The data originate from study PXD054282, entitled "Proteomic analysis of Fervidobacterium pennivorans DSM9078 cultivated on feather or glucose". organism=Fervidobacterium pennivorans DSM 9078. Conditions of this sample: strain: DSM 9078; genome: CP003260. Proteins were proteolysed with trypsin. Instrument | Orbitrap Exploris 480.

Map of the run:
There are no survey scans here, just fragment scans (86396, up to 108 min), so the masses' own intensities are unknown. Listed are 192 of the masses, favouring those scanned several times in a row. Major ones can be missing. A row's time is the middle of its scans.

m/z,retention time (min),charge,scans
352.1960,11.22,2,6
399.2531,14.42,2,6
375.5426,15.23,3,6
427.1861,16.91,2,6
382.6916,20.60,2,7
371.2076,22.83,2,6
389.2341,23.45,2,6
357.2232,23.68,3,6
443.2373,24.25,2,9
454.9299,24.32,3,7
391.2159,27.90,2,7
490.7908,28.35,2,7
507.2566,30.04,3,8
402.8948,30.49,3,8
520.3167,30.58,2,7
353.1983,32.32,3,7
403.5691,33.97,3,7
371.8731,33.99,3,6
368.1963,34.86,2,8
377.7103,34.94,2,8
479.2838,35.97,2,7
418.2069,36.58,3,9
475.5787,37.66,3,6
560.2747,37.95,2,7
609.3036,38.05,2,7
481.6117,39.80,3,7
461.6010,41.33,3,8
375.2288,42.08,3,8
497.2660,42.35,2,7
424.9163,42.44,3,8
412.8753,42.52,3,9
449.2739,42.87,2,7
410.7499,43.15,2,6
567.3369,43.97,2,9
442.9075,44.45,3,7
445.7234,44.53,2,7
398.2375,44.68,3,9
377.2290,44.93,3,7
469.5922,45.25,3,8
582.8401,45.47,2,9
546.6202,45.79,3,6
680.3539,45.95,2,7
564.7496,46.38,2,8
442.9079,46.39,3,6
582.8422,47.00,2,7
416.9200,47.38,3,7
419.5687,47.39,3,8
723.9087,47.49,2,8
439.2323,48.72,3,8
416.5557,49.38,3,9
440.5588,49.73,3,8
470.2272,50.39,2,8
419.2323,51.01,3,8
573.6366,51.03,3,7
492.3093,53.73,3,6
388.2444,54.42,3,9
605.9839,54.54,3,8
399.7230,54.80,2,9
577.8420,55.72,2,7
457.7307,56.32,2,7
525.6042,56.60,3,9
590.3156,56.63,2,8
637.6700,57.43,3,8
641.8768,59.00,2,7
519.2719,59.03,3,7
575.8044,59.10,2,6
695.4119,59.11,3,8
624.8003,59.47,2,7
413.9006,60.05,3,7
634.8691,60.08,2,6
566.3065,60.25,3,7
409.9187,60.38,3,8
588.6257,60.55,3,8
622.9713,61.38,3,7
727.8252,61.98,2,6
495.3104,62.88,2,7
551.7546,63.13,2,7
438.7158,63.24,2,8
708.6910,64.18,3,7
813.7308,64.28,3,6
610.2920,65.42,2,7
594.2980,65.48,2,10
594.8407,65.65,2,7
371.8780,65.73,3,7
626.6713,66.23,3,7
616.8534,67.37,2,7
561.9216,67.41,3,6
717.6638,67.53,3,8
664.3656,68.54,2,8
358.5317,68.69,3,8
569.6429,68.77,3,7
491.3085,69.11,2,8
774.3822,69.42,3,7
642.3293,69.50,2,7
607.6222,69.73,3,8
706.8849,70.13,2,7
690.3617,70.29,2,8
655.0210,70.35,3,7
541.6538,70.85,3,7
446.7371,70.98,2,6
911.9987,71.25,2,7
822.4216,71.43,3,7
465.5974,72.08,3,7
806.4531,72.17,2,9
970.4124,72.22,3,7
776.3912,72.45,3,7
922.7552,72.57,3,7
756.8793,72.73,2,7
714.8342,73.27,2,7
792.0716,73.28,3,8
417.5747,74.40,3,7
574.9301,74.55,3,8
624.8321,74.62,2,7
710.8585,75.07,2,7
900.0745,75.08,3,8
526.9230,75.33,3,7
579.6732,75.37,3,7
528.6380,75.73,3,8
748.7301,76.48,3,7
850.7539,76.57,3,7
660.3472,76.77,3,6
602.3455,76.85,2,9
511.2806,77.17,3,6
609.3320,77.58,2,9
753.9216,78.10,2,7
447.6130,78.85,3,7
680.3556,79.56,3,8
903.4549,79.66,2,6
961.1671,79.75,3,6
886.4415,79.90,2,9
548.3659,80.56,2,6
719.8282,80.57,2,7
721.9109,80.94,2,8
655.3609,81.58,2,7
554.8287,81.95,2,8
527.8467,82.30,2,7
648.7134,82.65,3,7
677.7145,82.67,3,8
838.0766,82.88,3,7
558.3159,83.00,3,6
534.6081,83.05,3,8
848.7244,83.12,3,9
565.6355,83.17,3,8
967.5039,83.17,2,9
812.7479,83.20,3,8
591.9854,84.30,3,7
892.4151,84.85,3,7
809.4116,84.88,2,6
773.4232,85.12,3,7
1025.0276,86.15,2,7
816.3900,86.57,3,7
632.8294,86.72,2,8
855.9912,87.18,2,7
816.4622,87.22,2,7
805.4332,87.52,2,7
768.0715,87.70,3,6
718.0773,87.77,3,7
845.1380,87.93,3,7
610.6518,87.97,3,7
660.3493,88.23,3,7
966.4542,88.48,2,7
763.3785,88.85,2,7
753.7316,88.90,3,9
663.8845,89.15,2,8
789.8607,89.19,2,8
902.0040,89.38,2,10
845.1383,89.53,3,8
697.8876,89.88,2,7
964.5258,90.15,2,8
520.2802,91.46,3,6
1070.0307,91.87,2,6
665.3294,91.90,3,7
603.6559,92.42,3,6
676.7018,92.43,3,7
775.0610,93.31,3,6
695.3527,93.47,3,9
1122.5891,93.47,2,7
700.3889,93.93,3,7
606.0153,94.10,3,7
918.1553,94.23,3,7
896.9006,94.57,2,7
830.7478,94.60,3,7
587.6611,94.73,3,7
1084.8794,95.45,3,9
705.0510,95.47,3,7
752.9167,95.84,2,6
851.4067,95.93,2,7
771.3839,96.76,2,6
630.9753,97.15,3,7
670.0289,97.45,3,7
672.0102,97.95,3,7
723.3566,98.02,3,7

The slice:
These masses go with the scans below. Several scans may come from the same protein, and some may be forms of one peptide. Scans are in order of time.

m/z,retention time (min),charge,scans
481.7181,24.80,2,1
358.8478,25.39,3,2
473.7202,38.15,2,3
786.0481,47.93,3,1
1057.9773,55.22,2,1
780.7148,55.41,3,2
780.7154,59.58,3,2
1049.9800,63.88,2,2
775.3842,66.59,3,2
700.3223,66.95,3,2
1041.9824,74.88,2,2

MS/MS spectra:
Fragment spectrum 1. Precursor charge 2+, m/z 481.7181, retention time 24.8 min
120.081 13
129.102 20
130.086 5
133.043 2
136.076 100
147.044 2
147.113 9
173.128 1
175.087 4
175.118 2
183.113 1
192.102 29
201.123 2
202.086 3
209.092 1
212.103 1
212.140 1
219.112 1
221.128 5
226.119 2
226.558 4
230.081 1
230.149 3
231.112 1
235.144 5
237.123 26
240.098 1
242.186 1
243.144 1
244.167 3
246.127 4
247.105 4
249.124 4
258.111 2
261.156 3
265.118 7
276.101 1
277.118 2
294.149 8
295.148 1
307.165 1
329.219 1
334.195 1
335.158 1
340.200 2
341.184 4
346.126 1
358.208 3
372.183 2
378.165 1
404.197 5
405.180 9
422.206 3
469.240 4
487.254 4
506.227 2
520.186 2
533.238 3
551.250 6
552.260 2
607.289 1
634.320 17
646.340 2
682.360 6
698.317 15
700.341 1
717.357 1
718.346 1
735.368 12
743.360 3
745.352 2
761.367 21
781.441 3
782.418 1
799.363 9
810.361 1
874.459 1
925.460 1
ID: YTFEQM(+15.99)K
Confidence: confident
From: Probable butyrate kinase (buk, H9UAE4)
Matched peaks:
imm(F) 120.08
y1-18 129.10
y1-17 130.09
imm(Y) 136.08
y1 147.11
internal-TF-28 221.13
y2-64 230.15
internal-TF-18 231.11
a2 237.12
internal-EQ-18 240.10
b2-18 247.11
internal-TF 249.12
internal-EQ 258.11
b2 265.12
internal-QM(+15.99) 276.10
y2-17 277.12
y2 294.15
y3-64 358.21
internal-TFE 378.17
y3-18 404.20
y3-17 405.18
y3 422.21
y4-64 487.25
internal-TFEQ 506.23
y4-18 533.24
y4 551.25
y5-64 634.32
y5 698.32
y6-64 735.37
y6 799.36

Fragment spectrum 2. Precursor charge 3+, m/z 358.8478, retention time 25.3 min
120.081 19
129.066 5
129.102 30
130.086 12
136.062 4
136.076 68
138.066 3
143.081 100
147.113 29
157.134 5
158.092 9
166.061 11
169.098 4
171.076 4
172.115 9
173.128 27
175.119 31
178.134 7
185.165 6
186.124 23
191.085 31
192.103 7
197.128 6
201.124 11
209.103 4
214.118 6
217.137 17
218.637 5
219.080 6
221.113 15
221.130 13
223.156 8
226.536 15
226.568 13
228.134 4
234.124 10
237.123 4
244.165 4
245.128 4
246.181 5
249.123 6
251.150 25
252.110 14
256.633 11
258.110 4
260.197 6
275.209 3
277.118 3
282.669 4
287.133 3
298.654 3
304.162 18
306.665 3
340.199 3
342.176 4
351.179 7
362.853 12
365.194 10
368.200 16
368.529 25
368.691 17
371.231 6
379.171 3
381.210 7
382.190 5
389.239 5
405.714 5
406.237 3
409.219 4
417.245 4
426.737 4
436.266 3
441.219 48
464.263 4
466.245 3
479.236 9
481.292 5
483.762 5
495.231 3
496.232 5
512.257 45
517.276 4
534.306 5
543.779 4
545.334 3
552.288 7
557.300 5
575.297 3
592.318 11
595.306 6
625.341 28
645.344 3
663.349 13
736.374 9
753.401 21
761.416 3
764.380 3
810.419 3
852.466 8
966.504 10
Against scan 1, the neutral mass is about 112.10 Da heavier. Shared peaks include that scan's y1. Shifted by that mass: that scan's y3 to 534.31 (y4 here), y4 to 663.35 (y5 here), y5 to 810.42 (y6 here).
ID: YTFEQMKK
Confidence: confident
From: Probable butyrate kinase (buk, H9UAE4)
Matched peaks:
imm(F) 120.08
y1-18 129.10
y1-17 130.09
imm(Y) 136.08
y1 147.11
a2 237.12
y2 275.21
y6^2 405.71
y4-17 517.28
y4 534.31
y5-18 645.34
y5 663.35
y6 810.42

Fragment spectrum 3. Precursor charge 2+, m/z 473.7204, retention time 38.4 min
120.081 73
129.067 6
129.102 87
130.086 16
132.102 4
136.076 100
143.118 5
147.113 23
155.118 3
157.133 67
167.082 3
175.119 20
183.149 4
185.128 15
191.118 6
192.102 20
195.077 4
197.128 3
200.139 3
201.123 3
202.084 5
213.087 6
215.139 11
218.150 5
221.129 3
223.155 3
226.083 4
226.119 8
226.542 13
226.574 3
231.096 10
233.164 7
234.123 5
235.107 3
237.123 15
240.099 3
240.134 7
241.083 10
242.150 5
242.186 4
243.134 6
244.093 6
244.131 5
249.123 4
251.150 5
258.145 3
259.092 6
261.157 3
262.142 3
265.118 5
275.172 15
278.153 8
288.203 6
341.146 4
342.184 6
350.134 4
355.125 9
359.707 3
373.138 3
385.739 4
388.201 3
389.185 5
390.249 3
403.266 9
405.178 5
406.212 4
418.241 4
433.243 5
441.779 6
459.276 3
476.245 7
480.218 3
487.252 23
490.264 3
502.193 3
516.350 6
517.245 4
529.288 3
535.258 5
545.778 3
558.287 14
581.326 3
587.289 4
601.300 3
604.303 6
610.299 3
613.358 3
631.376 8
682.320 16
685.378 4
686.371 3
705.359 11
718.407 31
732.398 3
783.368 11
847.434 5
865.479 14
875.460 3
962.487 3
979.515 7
Relative to scan 1, the neutral mass is about 16.00 Da lighter. Shared peaks include scan 1's b2 and y1. Moved by the same mass: scan 1's y2 to 278.15, y3 to 406.21, y4 to 535.26, y5 to 682.32, y6 to 783.37.
ID: YTFEQMK
Confidence: confident
From: Probable butyrate kinase (buk, H9UAE4)
Matched peaks:
imm(F) 120.08
y1-18 129.10
y1-17 130.09
imm(Y) 136.08
y1 147.11
a2 237.12
b2 265.12
y2 278.15
y3-18 388.20
y3-17 389.19
internal-FEQ 405.18
y3 406.21
y4-18 517.25
y4 535.26
y5 682.32
y6 783.37
Likely co-fragmented peptide: ALEENFSDIKGAK [z=3] - b2 185.13, y2 218.15, y3 275.17, y4 403.27, y5 516.35, y6 631.38, y7 718.41, y8 865.48, y9 979.52

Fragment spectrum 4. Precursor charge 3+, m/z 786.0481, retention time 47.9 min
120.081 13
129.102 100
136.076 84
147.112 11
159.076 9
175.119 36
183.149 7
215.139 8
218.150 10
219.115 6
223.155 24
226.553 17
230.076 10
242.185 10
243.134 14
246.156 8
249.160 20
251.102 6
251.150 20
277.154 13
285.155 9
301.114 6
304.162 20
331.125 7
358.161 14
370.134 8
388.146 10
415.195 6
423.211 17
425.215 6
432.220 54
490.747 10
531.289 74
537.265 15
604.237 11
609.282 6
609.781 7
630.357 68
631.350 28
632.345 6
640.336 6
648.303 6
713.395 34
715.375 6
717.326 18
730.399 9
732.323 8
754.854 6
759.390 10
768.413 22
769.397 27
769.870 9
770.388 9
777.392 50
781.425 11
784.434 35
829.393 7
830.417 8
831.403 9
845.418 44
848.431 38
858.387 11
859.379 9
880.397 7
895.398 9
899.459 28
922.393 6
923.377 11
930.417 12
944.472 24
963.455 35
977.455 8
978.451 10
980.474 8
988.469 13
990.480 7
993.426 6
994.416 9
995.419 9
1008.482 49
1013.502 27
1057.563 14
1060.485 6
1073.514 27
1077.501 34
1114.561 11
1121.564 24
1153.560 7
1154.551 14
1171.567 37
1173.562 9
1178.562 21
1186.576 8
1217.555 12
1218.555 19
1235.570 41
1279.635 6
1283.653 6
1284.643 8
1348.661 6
ID: IKGAGGM(+15.99)VDYLGTNDAM(+15.99)VVQER
Confidence: confident
From: Probable butyrate kinase (buk, H9UAE4)
Matched peaks:
imm(Y) 136.08
internal-GT 159.08
y1 175.12
internal-ND 230.08
b2 242.19
internal-YL-28 249.16
internal-YL 277.15
internal-NDA 301.11
y2 304.16
internal-TND 331.13
internal-GTND 388.15
y3-17 415.20
b9^2 423.21
y3 432.22
y4 531.29
y11-18^2 609.28
y11-18^2 13C 609.78
y5 630.36
y6-64 713.40
b15^2 754.85
y6 777.39
b9-64 781.43
y7-64 784.43
y7-18 830.42
y7-17 831.40
b9 845.42
y7 848.43
y8-64 899.46
y8 963.46
b10-18 990.48
b10 1008.48
y9-64 1013.50
b11-64 1057.56
y9 1077.50
b11 1121.56
y11-64 1171.57
parent^2 1178.56
y11-18 1217.56
y11 1235.57
b13 1279.64
y12 1348.66

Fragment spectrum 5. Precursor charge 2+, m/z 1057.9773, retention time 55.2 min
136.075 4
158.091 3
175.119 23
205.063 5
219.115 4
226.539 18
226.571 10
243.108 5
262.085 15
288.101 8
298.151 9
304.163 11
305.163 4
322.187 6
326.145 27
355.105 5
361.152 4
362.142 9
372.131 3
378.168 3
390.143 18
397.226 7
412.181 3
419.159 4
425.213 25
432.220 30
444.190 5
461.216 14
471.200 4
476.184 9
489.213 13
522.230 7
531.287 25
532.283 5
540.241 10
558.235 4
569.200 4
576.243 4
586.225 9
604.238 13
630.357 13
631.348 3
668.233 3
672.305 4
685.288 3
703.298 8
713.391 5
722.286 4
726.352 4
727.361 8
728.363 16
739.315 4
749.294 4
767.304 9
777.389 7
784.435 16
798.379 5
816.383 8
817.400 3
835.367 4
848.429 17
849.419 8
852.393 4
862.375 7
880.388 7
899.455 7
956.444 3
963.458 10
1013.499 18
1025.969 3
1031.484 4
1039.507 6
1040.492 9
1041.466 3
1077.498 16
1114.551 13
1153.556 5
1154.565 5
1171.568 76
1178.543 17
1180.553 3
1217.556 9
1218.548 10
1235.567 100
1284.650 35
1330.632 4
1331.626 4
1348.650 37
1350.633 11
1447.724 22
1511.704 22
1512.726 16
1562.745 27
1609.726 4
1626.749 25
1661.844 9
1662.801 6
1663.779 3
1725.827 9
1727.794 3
Compared with scan 4, this peptide measures about 241.18 Da lighter. Shared peaks include that scan's y4, y5, y6, y7, y8, y9, y11 and y12. Moved by the same mass: scan 4's b9 to 604.24 (b7 here), b10 to 767.30 (b8 here), b11 to 880.39 (b9 here).
ID: GAGGM(+15.99)VDYLGTNDAM(+15.99)VVQER
Confidence: confident
From: Probable butyrate kinase (buk, H9UAE4)
Matched peaks:
imm(Y) 136.08
a3 158.09
y1 175.12
internal-GM(+15.99) 205.06
b4 243.11
internal-GGM(+15.99) 262.09
y2 304.16
b5-64 326.15
internal-GGM(+15.99)V 361.15
b5-18 372.13
internal-VDY 378.17
b5 390.14
internal-GM(+15.99)VD 419.16
b6-64 425.21
y3 432.22
a6 461.22
b6-18 471.20
b6 489.21
y4 531.29
b7-64 540.24
a7 576.24
b7-18 586.23
b7 604.24
y5 630.36
y6-64 713.39
b8-18 749.29
b8 767.30
y6 777.39
y7-64 784.44
b9-64 816.38
y7 848.43
a9 852.39
b9-18 862.38
b9 880.39
y8-64 899.46
y17-18^2 956.44
y8 963.46
y9-64 1013.50
y9 1077.50
y10-64 1114.55
y11-64 1171.57
y10 1178.54
y11-18 1217.56
y11-17 1218.55
y11 1235.57
y12-64 1284.65
y12-18 1330.63
y12-17 1331.63
y12 1348.65
y13-64 1447.72
y13 1511.70
y14-64 1562.75
y14-17 1609.73
y14 1626.75
y15 1725.83

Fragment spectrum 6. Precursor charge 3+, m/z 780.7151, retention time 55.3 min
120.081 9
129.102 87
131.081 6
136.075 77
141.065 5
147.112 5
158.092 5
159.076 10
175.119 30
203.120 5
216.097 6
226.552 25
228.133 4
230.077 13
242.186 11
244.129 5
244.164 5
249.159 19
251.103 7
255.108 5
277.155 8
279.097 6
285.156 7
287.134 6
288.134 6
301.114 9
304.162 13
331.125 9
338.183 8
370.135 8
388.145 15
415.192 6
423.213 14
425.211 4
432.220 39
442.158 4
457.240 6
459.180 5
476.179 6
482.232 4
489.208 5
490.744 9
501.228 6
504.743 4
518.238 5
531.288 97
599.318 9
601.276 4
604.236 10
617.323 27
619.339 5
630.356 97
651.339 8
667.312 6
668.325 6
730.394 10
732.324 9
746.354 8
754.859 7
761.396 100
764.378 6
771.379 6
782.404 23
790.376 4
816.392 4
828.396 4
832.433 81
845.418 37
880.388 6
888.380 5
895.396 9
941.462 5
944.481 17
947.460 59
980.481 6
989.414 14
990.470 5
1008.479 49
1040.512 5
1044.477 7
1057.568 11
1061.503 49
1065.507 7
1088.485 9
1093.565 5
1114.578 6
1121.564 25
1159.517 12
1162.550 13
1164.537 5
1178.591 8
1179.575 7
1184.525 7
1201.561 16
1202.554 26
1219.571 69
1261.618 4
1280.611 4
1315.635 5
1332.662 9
Against scan 4, the neutral mass is about 16.00 Da lighter. Recurring here: scan 4's b10, b11, b15^2, y1, y2, y3, y4 and y5. Shifted by that mass: scan 4's y6 to 761.40, y7 to 832.43, y8 to 947.46, y9 to 1061.50, y11 to 1219.57.
ID: IKGAGGM(+15.99)VDYLGTNDAMVVQER
Confidence: confident
From: Probable butyrate kinase (buk, H9UAE4)
Matched peaks:
internal-GT-28 131.08
imm(Y) 136.08
internal-GT-18 141.07
y1-17 158.09
internal-GT 159.08
y1 175.12
internal-TN 216.10
internal-VQ 228.13
internal-ND 230.08
b2 242.19
internal-YL-28 249.16
internal-DY-28 251.10
internal-YL 277.16
internal-DY 279.10
y2-17 287.13
internal-NDA 301.11
y2 304.16
internal-TND 331.13
internal-GTND 388.15
y3-17 415.19
b9^2 423.21
y3 432.22
b10^2 504.74
y4 531.29
y5 630.36
b8 730.39
b15^2 754.86
y6 761.40
b16^2 790.38
b9-17 828.40
y7 832.43
b9 845.42
b10-64 944.48
y8 947.46
a10 980.48
b10-18 990.47
b10 1008.48
y9-17 1044.48
b11-64 1057.57
y9 1061.50
a11 1093.57
b11 1121.56
y10 1162.55
b12 1178.59
y11-18 1201.56
y11-17 1202.55
y11 1219.57
b13-18 1261.62
y12-17 1315.64
y12 1332.66

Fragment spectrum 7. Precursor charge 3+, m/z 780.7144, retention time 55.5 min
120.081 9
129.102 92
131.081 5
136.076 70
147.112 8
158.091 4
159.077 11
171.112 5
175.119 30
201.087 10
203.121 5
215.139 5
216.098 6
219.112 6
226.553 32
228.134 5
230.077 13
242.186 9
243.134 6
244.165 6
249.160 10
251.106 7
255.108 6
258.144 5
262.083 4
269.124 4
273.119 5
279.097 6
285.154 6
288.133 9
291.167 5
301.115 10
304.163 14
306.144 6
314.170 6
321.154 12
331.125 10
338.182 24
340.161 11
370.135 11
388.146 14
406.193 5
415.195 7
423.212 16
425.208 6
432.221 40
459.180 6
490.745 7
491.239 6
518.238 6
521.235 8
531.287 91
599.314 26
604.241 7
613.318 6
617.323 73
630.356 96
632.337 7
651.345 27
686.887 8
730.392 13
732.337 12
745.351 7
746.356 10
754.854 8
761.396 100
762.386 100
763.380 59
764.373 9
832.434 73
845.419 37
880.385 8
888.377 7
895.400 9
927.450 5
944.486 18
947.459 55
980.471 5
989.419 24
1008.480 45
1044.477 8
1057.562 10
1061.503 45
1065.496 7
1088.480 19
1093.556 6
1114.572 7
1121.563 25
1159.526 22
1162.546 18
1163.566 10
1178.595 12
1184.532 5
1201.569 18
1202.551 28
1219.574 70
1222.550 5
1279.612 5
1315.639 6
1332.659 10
The same precursor as scan 6 and at about the same time. The peaks in common include scan 6's y5, y6, y7, y8, y9, y10, y11 and y12.
ID: IKGAGGM(+15.99)VDYLGTNDAMVVQER
Confidence: confident
From: Probable butyrate kinase (buk, H9UAE4)
Matched peaks:
internal-GT-28 131.08
imm(Y) 136.08
y1-17 158.09
internal-GT 159.08
internal-LG 171.11
y1 175.12
internal-TN 216.10
internal-VQ 228.13
internal-ND 230.08
b2 242.19
internal-GTN-18 255.11
internal-GGM(+15.99) 262.08
internal-GTN 273.12
internal-DY 279.10
internal-NDA 301.12
y2 304.16
internal-TND 331.13
internal-GTND 388.15
y3-17 415.20
b9^2 423.21
y3 432.22
y4 531.29
b7-18 613.32
y5 630.36
b8 730.39
b15^2 754.85
y6 761.40
y7 832.43
b9 845.42
b10-64 944.49
y8 947.46
b10 1008.48
y9-17 1044.48
b11-64 1057.56
y9 1061.50
b11 1121.56
y10 1162.55
b12 1178.60
y11-18 1201.57
y11-17 1202.55
y11 1219.57
y12-17 1315.64
y12 1332.66

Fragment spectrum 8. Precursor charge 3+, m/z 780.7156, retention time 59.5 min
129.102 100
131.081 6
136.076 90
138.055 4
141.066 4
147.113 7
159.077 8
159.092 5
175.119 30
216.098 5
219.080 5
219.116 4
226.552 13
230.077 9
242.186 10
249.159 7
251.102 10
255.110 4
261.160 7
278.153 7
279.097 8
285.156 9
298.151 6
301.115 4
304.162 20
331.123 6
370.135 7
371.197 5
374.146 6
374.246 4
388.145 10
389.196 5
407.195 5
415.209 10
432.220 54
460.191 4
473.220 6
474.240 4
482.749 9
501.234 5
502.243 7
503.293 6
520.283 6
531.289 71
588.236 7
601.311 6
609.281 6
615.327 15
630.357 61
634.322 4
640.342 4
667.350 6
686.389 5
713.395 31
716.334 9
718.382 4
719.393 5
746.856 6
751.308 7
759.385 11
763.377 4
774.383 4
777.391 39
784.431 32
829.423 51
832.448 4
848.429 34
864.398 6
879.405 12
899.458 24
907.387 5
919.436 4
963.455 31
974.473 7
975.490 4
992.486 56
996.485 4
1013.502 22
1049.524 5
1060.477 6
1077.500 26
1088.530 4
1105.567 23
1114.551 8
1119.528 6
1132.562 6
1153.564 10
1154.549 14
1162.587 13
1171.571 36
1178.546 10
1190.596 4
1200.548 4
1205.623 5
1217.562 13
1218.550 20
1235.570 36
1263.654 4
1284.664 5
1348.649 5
Same precursor as scan 6, but 4 min later. A modification may sit on another residue here, which would move the fragments between the two sites. The peaks in common include scan 6's b2, y1, y2, y3, y4 and y5.
ID: IKGAGGMVDYLGTNDAM(+15.99)VVQER
Confidence: confident
From: Probable butyrate kinase (buk, H9UAE4)
Matched peaks:
internal-GT-28 131.08
imm(Y) 136.08
internal-GT-18 141.07
internal-GT 159.08
y1 175.12
internal-TN 216.10
internal-AM(+15.99) 219.08
internal-ND 230.08
b2 242.19
internal-DY-28 251.10
internal-DY 279.10
internal-NDA 301.12
y2 304.16
internal-TND 331.12
internal-GTND 388.15
y6^2 389.20
y3 432.22
internal-M(+15.99)VVQ 474.24
y4 531.29
y11-18^2 609.28
b7 615.33
y5 630.36
y6-64 713.40
b15^2 746.86
y6-18 759.39
y6 777.39
y7-64 784.43
b9 829.42
y7 848.43
y8-64 899.46
y8 963.46
b10-18 974.47
b10 992.49
y9-64 1013.50
y9-17 1060.48
y9 1077.50
b11 1105.57
y10-64 1114.55
b12 1162.59
y11-64 1171.57
y10 1178.55
y11-18 1217.56
y11-17 1218.55
y11 1235.57
y12 1348.65

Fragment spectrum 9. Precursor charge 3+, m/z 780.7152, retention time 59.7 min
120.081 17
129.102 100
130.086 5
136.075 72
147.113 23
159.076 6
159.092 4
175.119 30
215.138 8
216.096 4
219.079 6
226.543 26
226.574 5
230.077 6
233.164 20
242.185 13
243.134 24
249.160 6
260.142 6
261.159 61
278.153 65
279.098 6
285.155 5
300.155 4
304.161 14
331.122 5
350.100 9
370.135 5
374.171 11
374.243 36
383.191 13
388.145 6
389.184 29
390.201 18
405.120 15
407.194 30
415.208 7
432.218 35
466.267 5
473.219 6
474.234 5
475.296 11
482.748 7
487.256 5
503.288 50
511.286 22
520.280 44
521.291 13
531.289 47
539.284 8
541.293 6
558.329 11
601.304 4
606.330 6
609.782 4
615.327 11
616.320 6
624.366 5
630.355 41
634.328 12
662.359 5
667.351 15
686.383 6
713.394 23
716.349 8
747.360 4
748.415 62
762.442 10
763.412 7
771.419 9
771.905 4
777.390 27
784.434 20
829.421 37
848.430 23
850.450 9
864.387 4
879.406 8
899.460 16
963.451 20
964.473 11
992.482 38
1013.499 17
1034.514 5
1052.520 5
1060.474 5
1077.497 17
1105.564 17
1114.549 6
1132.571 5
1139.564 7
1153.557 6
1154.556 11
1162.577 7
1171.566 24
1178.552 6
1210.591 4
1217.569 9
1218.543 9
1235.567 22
The same precursor as scan 6, but 4 min later. A modification may sit on another residue here, which would move the fragments between the two sites. Recurring here: scan 6's b2, y1, y2, y3, y4 and y5.
ID: IKGAGGMVDYLGTNDAM(+15.99)VVQER
Confidence: confident
From: Probable butyrate kinase (buk, H9UAE4)
Matched peaks:
imm(Y) 136.08
y1 175.12
b2 242.19
y2 304.16
internal-TND 331.12
internal-GTND 388.15
b9^2 415.21
y3 432.22
y8-18^2 473.22
internal-M(+15.99)VVQ 474.23
y4 531.29
y11-17^2 609.78
b7 615.33
y5 630.36
y6-64 713.39
y13-18^2 747.36
y6 777.39
y7-64 784.43
b9 829.42
y7 848.43
y8-64 899.46
y8 963.45
b10 992.48
y9-64 1013.50
y9-17 1060.47
y9 1077.50
b11 1105.56
y10-64 1114.55
b12 1162.58
y11-64 1171.57
y10 1178.55
y11-18 1217.57
y11-17 1218.54
y11 1235.57

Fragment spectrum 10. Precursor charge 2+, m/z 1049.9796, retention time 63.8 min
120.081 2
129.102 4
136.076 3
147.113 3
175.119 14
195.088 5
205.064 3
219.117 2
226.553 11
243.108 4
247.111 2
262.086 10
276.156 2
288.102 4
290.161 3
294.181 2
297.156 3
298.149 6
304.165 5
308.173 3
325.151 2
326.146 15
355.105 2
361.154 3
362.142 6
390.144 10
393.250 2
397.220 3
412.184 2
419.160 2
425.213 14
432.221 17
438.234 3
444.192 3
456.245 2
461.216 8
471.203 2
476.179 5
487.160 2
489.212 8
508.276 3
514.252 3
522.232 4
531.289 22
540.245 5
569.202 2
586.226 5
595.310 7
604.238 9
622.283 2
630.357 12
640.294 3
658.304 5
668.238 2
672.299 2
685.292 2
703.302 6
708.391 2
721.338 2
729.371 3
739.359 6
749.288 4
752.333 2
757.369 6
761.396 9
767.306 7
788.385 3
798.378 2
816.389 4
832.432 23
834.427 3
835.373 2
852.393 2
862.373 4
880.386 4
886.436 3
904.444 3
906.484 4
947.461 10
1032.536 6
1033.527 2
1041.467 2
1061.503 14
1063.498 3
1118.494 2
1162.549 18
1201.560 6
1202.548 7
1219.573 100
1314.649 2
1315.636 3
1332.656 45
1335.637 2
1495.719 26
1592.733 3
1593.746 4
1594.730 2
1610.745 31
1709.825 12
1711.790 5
Compared with scan 5, the neutral mass is about 16.00 Da lighter. The peaks in common include that scan's b7, b8, b9, y1, y2, y3, y4 and y5. Shifted by that mass: that scan's y6 to 761.40, y7 to 832.43, y8 to 947.46, y9 to 1061.50, y10 to 1162.55.
ID: GAGGM(+15.99)VDYLGTNDAMVVQER
Confidence: confident
From: Probable butyrate kinase (buk, H9UAE4)
Matched peaks:
imm(Y) 136.08
y1 175.12
internal-GM(+15.99) 205.06
internal-M(+15.99)V-28 219.12
b4 243.11
internal-M(+15.99)V 247.11
internal-GGM(+15.99) 262.09
y2 304.17
b5-64 326.15
internal-GGM(+15.99)V 361.15
b5 390.14
internal-GM(+15.99)VD 419.16
b6-64 425.21
y3 432.22
internal-VVQE 456.25
a6 461.22
b6-18 471.20
b6 489.21
y4 531.29
b7-64 540.25
b7-18 586.23
b7 604.24
y5 630.36
b8-64 703.30
y13-18^2 739.36
b8-18 749.29
y6 761.40
b8 767.31
b9-64 816.39
y7 832.43
a9 852.39
b9-18 862.37
b9 880.39
y8 947.46
parent-17^2 1041.47
y9 1061.50
y10 1162.55
y11-18 1201.56
y11-17 1202.55
y11 1219.57
y12-18 1314.65
y12-17 1315.64
y12 1332.66
y13 1495.72
y14-18 1592.73
y14-18 13C 1593.75
y14 1610.75
y15 1709.83

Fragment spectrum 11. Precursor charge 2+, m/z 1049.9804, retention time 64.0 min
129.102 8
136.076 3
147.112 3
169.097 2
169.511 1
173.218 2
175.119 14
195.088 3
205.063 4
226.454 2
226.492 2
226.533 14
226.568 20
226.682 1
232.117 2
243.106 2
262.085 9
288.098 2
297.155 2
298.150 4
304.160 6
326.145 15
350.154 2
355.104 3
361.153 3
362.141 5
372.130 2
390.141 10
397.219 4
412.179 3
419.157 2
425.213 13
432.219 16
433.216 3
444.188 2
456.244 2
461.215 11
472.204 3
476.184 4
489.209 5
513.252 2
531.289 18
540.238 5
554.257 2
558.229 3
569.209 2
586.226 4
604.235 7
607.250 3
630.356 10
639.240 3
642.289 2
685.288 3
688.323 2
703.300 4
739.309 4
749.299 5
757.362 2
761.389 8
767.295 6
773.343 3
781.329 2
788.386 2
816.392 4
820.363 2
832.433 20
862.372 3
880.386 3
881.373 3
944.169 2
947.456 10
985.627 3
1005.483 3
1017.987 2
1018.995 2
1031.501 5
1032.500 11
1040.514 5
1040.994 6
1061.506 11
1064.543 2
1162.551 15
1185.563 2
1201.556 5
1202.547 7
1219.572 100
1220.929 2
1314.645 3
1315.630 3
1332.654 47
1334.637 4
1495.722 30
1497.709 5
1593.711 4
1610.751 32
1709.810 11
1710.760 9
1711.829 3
The same precursor as scan 10 and at about the same time. Recurring here: scan 10's y8, y9, y10, y11, y12, y13, y14 and y15.
ID: GAGGM(+15.99)VDYLGTNDAMVVQER
Confidence: confident
From: Probable butyrate kinase (buk, H9UAE4)
Matched peaks:
imm(Y) 136.08
y1 175.12
internal-GM(+15.99) 205.06
b4 243.11
internal-GGM(+15.99) 262.09
y2 304.16
b5-64 326.15
internal-GGM(+15.99)V 361.15
b5-18 372.13
b5 390.14
internal-GM(+15.99)VD 419.16
b6-64 425.21
y3 432.22
internal-VVQE 456.24
a6 461.22
b6 489.21
y4 531.29
b7-64 540.24
b7-18 586.23
b7 604.24
y5 630.36
b8-64 703.30
a8 739.31
b8-18 749.30
y6 761.39
b8 767.30
b9-64 816.39
y7 832.43
b9-18 862.37
b9 880.39
y8 947.46
y9 1061.51
y10 1162.55
y11-18 1201.56
y11-17 1202.55
y11 1219.57
y12-18 1314.65
y12-17 1315.63
y12 1332.65
y13 1495.72
y14-17 1593.71
y14 1610.75
y15 1709.81

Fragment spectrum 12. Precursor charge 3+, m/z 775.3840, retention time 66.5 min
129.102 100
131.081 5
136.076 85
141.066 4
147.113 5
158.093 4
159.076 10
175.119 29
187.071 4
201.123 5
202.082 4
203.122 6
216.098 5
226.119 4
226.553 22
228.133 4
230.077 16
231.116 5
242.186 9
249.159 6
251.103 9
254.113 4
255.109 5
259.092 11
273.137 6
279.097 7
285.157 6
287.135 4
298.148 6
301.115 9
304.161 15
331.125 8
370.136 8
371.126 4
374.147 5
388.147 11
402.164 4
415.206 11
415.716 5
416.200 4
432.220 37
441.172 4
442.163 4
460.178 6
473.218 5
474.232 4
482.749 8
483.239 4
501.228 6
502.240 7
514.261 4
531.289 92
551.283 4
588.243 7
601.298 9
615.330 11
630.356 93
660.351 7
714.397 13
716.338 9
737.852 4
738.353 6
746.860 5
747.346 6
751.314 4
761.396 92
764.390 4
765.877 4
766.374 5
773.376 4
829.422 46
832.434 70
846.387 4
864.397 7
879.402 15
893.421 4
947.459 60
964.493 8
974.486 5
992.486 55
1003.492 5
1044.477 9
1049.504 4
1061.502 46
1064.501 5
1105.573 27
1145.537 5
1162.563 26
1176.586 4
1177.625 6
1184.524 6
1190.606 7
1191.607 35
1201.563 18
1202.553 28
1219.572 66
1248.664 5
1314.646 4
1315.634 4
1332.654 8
Compared with scan 7, the neutral mass is about 15.99 Da lighter. The peaks in common include that scan's y4, y5, y6, y7, y8, y9, y11 and y12. Shifted by that mass, divided by the ion's charge: that scan's b8 to 714.40, b9 to 829.42, b10 to 992.49, b11 to 1105.57, b15^2 to 746.86.
ID: IKGAGGMVDYLGTNDAMVVQER
Confidence: confident
From: Probable butyrate kinase (buk, H9UAE4)
Matched peaks:
internal-GT-28 131.08
imm(Y) 136.08
internal-GT-18 141.07
y1-17 158.09
internal-GT 159.08
y1 175.12
internal-DA 187.07
internal-ND-28 202.08
internal-MV-28 203.12
internal-TN 216.10
internal-VQ 228.13
internal-ND 230.08
internal-MV 231.12
b2 242.19
internal-DY-28 251.10
internal-DY 279.10
y2-17 287.14
internal-NDA 301.12
y2 304.16
internal-TND 331.13
internal-GTND 388.15
internal-TNDA 402.16
y3 432.22
y8^2 474.23
y4-17 514.26
y4 531.29
b7 615.33
y5 630.36
b8 714.40
b15-18^2 737.85
b15-18^2 13C 738.35
b15^2 746.86
y6 761.40
b16-18^2 773.38
b9 829.42
y7 832.43
y8 947.46
a10 964.49
b10 992.49
y9-17 1044.48
y9 1061.50
b11 1105.57
y11-18 1201.56
y11-17 1202.55
y11 1219.57
y12-18 1314.65
y12-17 1315.63
y12 1332.65

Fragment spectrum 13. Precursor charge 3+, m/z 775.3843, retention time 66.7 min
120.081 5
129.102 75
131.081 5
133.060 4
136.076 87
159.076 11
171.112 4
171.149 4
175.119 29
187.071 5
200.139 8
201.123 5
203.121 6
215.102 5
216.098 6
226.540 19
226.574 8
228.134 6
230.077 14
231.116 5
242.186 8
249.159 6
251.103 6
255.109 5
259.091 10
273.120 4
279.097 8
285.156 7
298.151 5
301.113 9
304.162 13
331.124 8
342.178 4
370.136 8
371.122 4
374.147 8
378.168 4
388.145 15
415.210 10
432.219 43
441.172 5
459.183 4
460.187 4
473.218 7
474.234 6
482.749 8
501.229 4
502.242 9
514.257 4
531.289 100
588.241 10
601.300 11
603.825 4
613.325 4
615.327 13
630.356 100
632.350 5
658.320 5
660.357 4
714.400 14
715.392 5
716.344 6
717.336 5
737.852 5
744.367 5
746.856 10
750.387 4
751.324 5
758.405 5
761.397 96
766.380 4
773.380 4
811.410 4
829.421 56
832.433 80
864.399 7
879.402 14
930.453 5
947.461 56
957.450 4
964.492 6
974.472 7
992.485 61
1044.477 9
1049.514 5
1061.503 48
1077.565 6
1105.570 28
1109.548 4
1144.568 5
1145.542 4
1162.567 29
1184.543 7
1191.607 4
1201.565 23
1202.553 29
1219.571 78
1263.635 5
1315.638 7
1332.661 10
The same precursor as scan 12 and at about the same time. Recurring here: that scan's y5, y6, y7, y8, y8^2, y9, y11 and y12.
ID: IKGAGGMVDYLGTNDAMVVQER
Confidence: confident
From: Probable butyrate kinase (buk, H9UAE4)
Matched peaks:
internal-GT-28 131.08
imm(Y) 136.08
internal-GT 159.08
internal-LG 171.11
y1 175.12
internal-DA 187.07
internal-VQ-28 200.14
internal-MV-28 203.12
internal-VD 215.10
internal-TN 216.10
internal-VQ 228.13
internal-ND 230.08
internal-MV 231.12
b2 242.19
internal-DY-28 251.10
internal-GTN-18 255.11
internal-GTN 273.12
internal-DY 279.10
internal-NDA 301.11
y2 304.16
internal-TND 331.12
internal-VDY 378.17
internal-GTND 388.15
b9^2 415.21
y3 432.22
y8^2 474.23
y4-17 514.26
y4 531.29
y5-17 613.33
b7 615.33
y5 630.36
y12-17^2 658.32
b8 714.40
b15-18^2 737.85
y6-17 744.37
b15^2 746.86
y6 761.40
b9-18 811.41
b9 829.42
y7 832.43
y8 947.46
a10 964.49
b10-18 974.47
b10 992.49
y9-17 1044.48
y9 1061.50
b11 1105.57
parent^2 1162.57
y11-18 1201.57
y11-17 1202.55
y11 1219.57
b13 1263.64
y12-17 1315.64
y12 1332.66

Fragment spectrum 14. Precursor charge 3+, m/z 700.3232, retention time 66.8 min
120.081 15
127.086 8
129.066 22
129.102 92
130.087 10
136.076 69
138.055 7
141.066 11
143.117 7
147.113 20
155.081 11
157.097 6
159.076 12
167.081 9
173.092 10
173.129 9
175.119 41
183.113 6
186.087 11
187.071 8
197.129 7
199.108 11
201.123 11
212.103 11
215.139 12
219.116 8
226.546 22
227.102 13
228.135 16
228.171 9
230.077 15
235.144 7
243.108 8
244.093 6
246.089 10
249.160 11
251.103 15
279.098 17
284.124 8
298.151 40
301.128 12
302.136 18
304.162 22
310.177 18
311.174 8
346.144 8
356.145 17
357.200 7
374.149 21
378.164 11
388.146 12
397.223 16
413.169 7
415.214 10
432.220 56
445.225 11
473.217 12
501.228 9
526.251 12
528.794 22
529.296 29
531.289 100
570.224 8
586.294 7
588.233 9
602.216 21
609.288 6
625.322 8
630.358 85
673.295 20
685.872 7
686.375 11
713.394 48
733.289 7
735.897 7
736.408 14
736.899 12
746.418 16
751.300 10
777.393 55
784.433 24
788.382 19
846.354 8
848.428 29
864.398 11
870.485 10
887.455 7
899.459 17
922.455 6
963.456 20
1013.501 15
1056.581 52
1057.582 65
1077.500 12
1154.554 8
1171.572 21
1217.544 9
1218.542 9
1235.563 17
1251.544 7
The same neutral mass as scan 11, in a different charge state, but 3 min later. A modification may sit on another residue here, which would move the fragments between the two sites. Recurring here: that scan's b4, y1, y2, y3, y4 and y5.
ID: GAGGMVDYLGTNDAM(+15.99)VVQER
Confidence: confident
From: Probable butyrate kinase (buk, H9UAE4)
Matched peaks:
b2 129.07
imm(Y) 136.08
y1 175.12
b3 186.09
b4 243.11
internal-GGM 246.09
y2 304.16
internal-MVD 346.14
b5 374.15
internal-VDY 378.16
internal-GTND 388.15
y3 432.22
a6 445.23
b6 473.22
y4 531.29
y11-18^2 609.29
y5 630.36
y6-64 713.39
y6 777.39
y7-64 784.43
y7 848.43
b9 864.40
y8-64 899.46
y8 963.46
y9-64 1013.50
y9 1077.50
y11-64 1171.57
y11-17 1218.54
y11 1235.56

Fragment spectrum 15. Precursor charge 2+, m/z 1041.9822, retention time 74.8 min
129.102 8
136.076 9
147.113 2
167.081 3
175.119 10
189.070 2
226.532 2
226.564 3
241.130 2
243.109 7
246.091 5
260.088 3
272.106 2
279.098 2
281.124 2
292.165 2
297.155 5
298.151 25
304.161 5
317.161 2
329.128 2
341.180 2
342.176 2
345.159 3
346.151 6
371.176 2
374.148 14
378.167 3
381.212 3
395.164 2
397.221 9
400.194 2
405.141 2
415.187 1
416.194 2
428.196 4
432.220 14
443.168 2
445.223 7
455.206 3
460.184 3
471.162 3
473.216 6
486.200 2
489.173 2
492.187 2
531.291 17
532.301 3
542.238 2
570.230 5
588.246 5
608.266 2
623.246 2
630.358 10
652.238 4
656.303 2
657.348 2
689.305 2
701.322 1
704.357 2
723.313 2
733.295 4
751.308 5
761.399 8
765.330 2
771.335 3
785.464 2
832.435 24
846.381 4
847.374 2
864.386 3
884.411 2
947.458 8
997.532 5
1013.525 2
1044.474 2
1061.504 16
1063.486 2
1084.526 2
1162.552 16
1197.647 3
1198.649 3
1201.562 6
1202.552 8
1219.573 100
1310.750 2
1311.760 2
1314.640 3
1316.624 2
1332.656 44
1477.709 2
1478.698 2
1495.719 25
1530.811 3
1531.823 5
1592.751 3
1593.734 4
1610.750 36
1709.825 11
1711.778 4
Compared with scan 10, the neutral mass is about 15.99 Da lighter. Recurring here: scan 10's y8, y9, y10, y11, y12, y13, y14 and y15. Moved by the same mass: that scan's b5 to 374.15, b6 to 473.22, b7 to 588.25, b8 to 751.31, b9 to 864.39.
ID: GAGGMVDYLGTNDAMVVQER
Confidence: confident
From: Probable butyrate kinase (buk, H9UAE4)
Matched peaks:
imm(Y) 136.08
y1 175.12
internal-GM 189.07
b4 243.11
internal-GGM 246.09
internal-DY 279.10
y2 304.16
internal-GGMV 345.16
b5 374.15
internal-VDY 378.17
y3 432.22
a6 445.22
b6-18 455.21
b6 473.22
y4 531.29
b7-18 570.23
b7 588.25
y5 630.36
a8 723.31
b8-18 733.30
b8 751.31
y6 761.40
y7 832.44
b9-18 846.38
b9 864.39
y8 947.46
y9-17 1044.47
y9 1061.50
y10 1162.55
y11-18 1201.56
y11-17 1202.55
y11 1219.57
y12-18 1314.64
y12 1332.66
y13-18 1477.71
y13-17 1478.70
y13 1495.72
y14-18 1592.75
y14-17 1593.73
y14 1610.75
y15 1709.83

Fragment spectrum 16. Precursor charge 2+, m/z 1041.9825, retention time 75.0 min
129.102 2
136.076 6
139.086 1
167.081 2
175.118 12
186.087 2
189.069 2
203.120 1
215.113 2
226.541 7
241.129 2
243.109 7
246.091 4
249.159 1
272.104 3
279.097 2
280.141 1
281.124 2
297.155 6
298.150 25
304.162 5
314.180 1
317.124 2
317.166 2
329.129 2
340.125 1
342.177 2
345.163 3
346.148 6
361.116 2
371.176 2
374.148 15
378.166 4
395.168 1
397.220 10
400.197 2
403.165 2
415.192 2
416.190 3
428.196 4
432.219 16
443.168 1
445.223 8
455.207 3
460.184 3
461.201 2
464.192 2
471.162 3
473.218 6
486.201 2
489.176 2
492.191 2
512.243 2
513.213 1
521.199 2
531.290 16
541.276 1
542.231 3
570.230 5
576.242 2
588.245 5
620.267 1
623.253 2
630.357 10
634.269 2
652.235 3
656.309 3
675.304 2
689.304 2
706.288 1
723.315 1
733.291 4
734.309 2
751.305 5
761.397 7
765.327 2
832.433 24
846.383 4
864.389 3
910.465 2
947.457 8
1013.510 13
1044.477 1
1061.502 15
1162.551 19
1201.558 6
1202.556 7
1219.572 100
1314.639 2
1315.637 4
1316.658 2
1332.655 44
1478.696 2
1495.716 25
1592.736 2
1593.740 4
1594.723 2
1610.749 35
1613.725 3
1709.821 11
Same precursor as scan 15 and at about the same time. The peaks in common include that scan's y8, y9, y10, y11, y12, y13, y14 and y15.
ID: GAGGMVDYLGTNDAMVVQER
Confidence: confident
From: Probable butyrate kinase (buk, H9UAE4)
Matched peaks:
imm(Y) 136.08
y1 175.12
b3 186.09
internal-GM 189.07
a4 215.11
b4 243.11
internal-GGM 246.09
internal-DY 279.10
y2 304.16
b5 374.15
internal-VDY 378.17
internal-GMVD 403.17
y3-17 415.19
y3 432.22
a6 445.22
b6-18 455.21
b6 473.22
y4 531.29
b7-18 570.23
b7 588.25
y5 630.36
a8 723.32
b8-18 733.29
b8 751.31
y6 761.40
y7 832.43
b9-18 846.38
b9 864.39
y8 947.46
y9-17 1044.48
y9 1061.50
y10 1162.55
y11-18 1201.56
y11-17 1202.56
y11 1219.57
y12-18 1314.64
y12-17 1315.64
y12 1332.66
y13-17 1478.70
y13 1495.72
y14-18 1592.74
y14-18 13C 1593.74
y14 1610.75
y15 1709.82

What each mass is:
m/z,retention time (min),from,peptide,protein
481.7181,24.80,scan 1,YTFEQM(+15.99)K,buk
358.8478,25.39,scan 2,YTFEQMKK,buk
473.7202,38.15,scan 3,YTFEQMK,buk
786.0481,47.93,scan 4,IKGAGGM(+15.99)VDYLGTNDAM(+15.99)VVQER,buk
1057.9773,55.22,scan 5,GAGGM(+15.99)VDYLGTNDAM(+15.99)VVQER,buk
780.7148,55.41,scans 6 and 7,IKGAGGM(+15.99)VDYLGTNDAMVVQER,buk
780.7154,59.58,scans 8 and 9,IKGAGGMVDYLGTNDAM(+15.99)VVQER,buk
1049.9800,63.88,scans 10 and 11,GAGGM(+15.99)VDYLGTNDAMVVQER,buk
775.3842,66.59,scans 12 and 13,IKGAGGMVDYLGTNDAMVVQER,buk
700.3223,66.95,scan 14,GAGGMVDYLGTNDAM(+15.99)VVQER,buk
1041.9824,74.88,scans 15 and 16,GAGGMVDYLGTNDAMVVQER,buk

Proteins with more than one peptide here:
- Scans 1, 2, 3, 4, 5, 6, 7, 8, 9, 10, 11, 12, 13, 14, 15 and 16: 4 peptides of Probable butyrate kinase (buk, H9UAE4). These scans cover residues 231-238 and 240-261 of its 361 residues.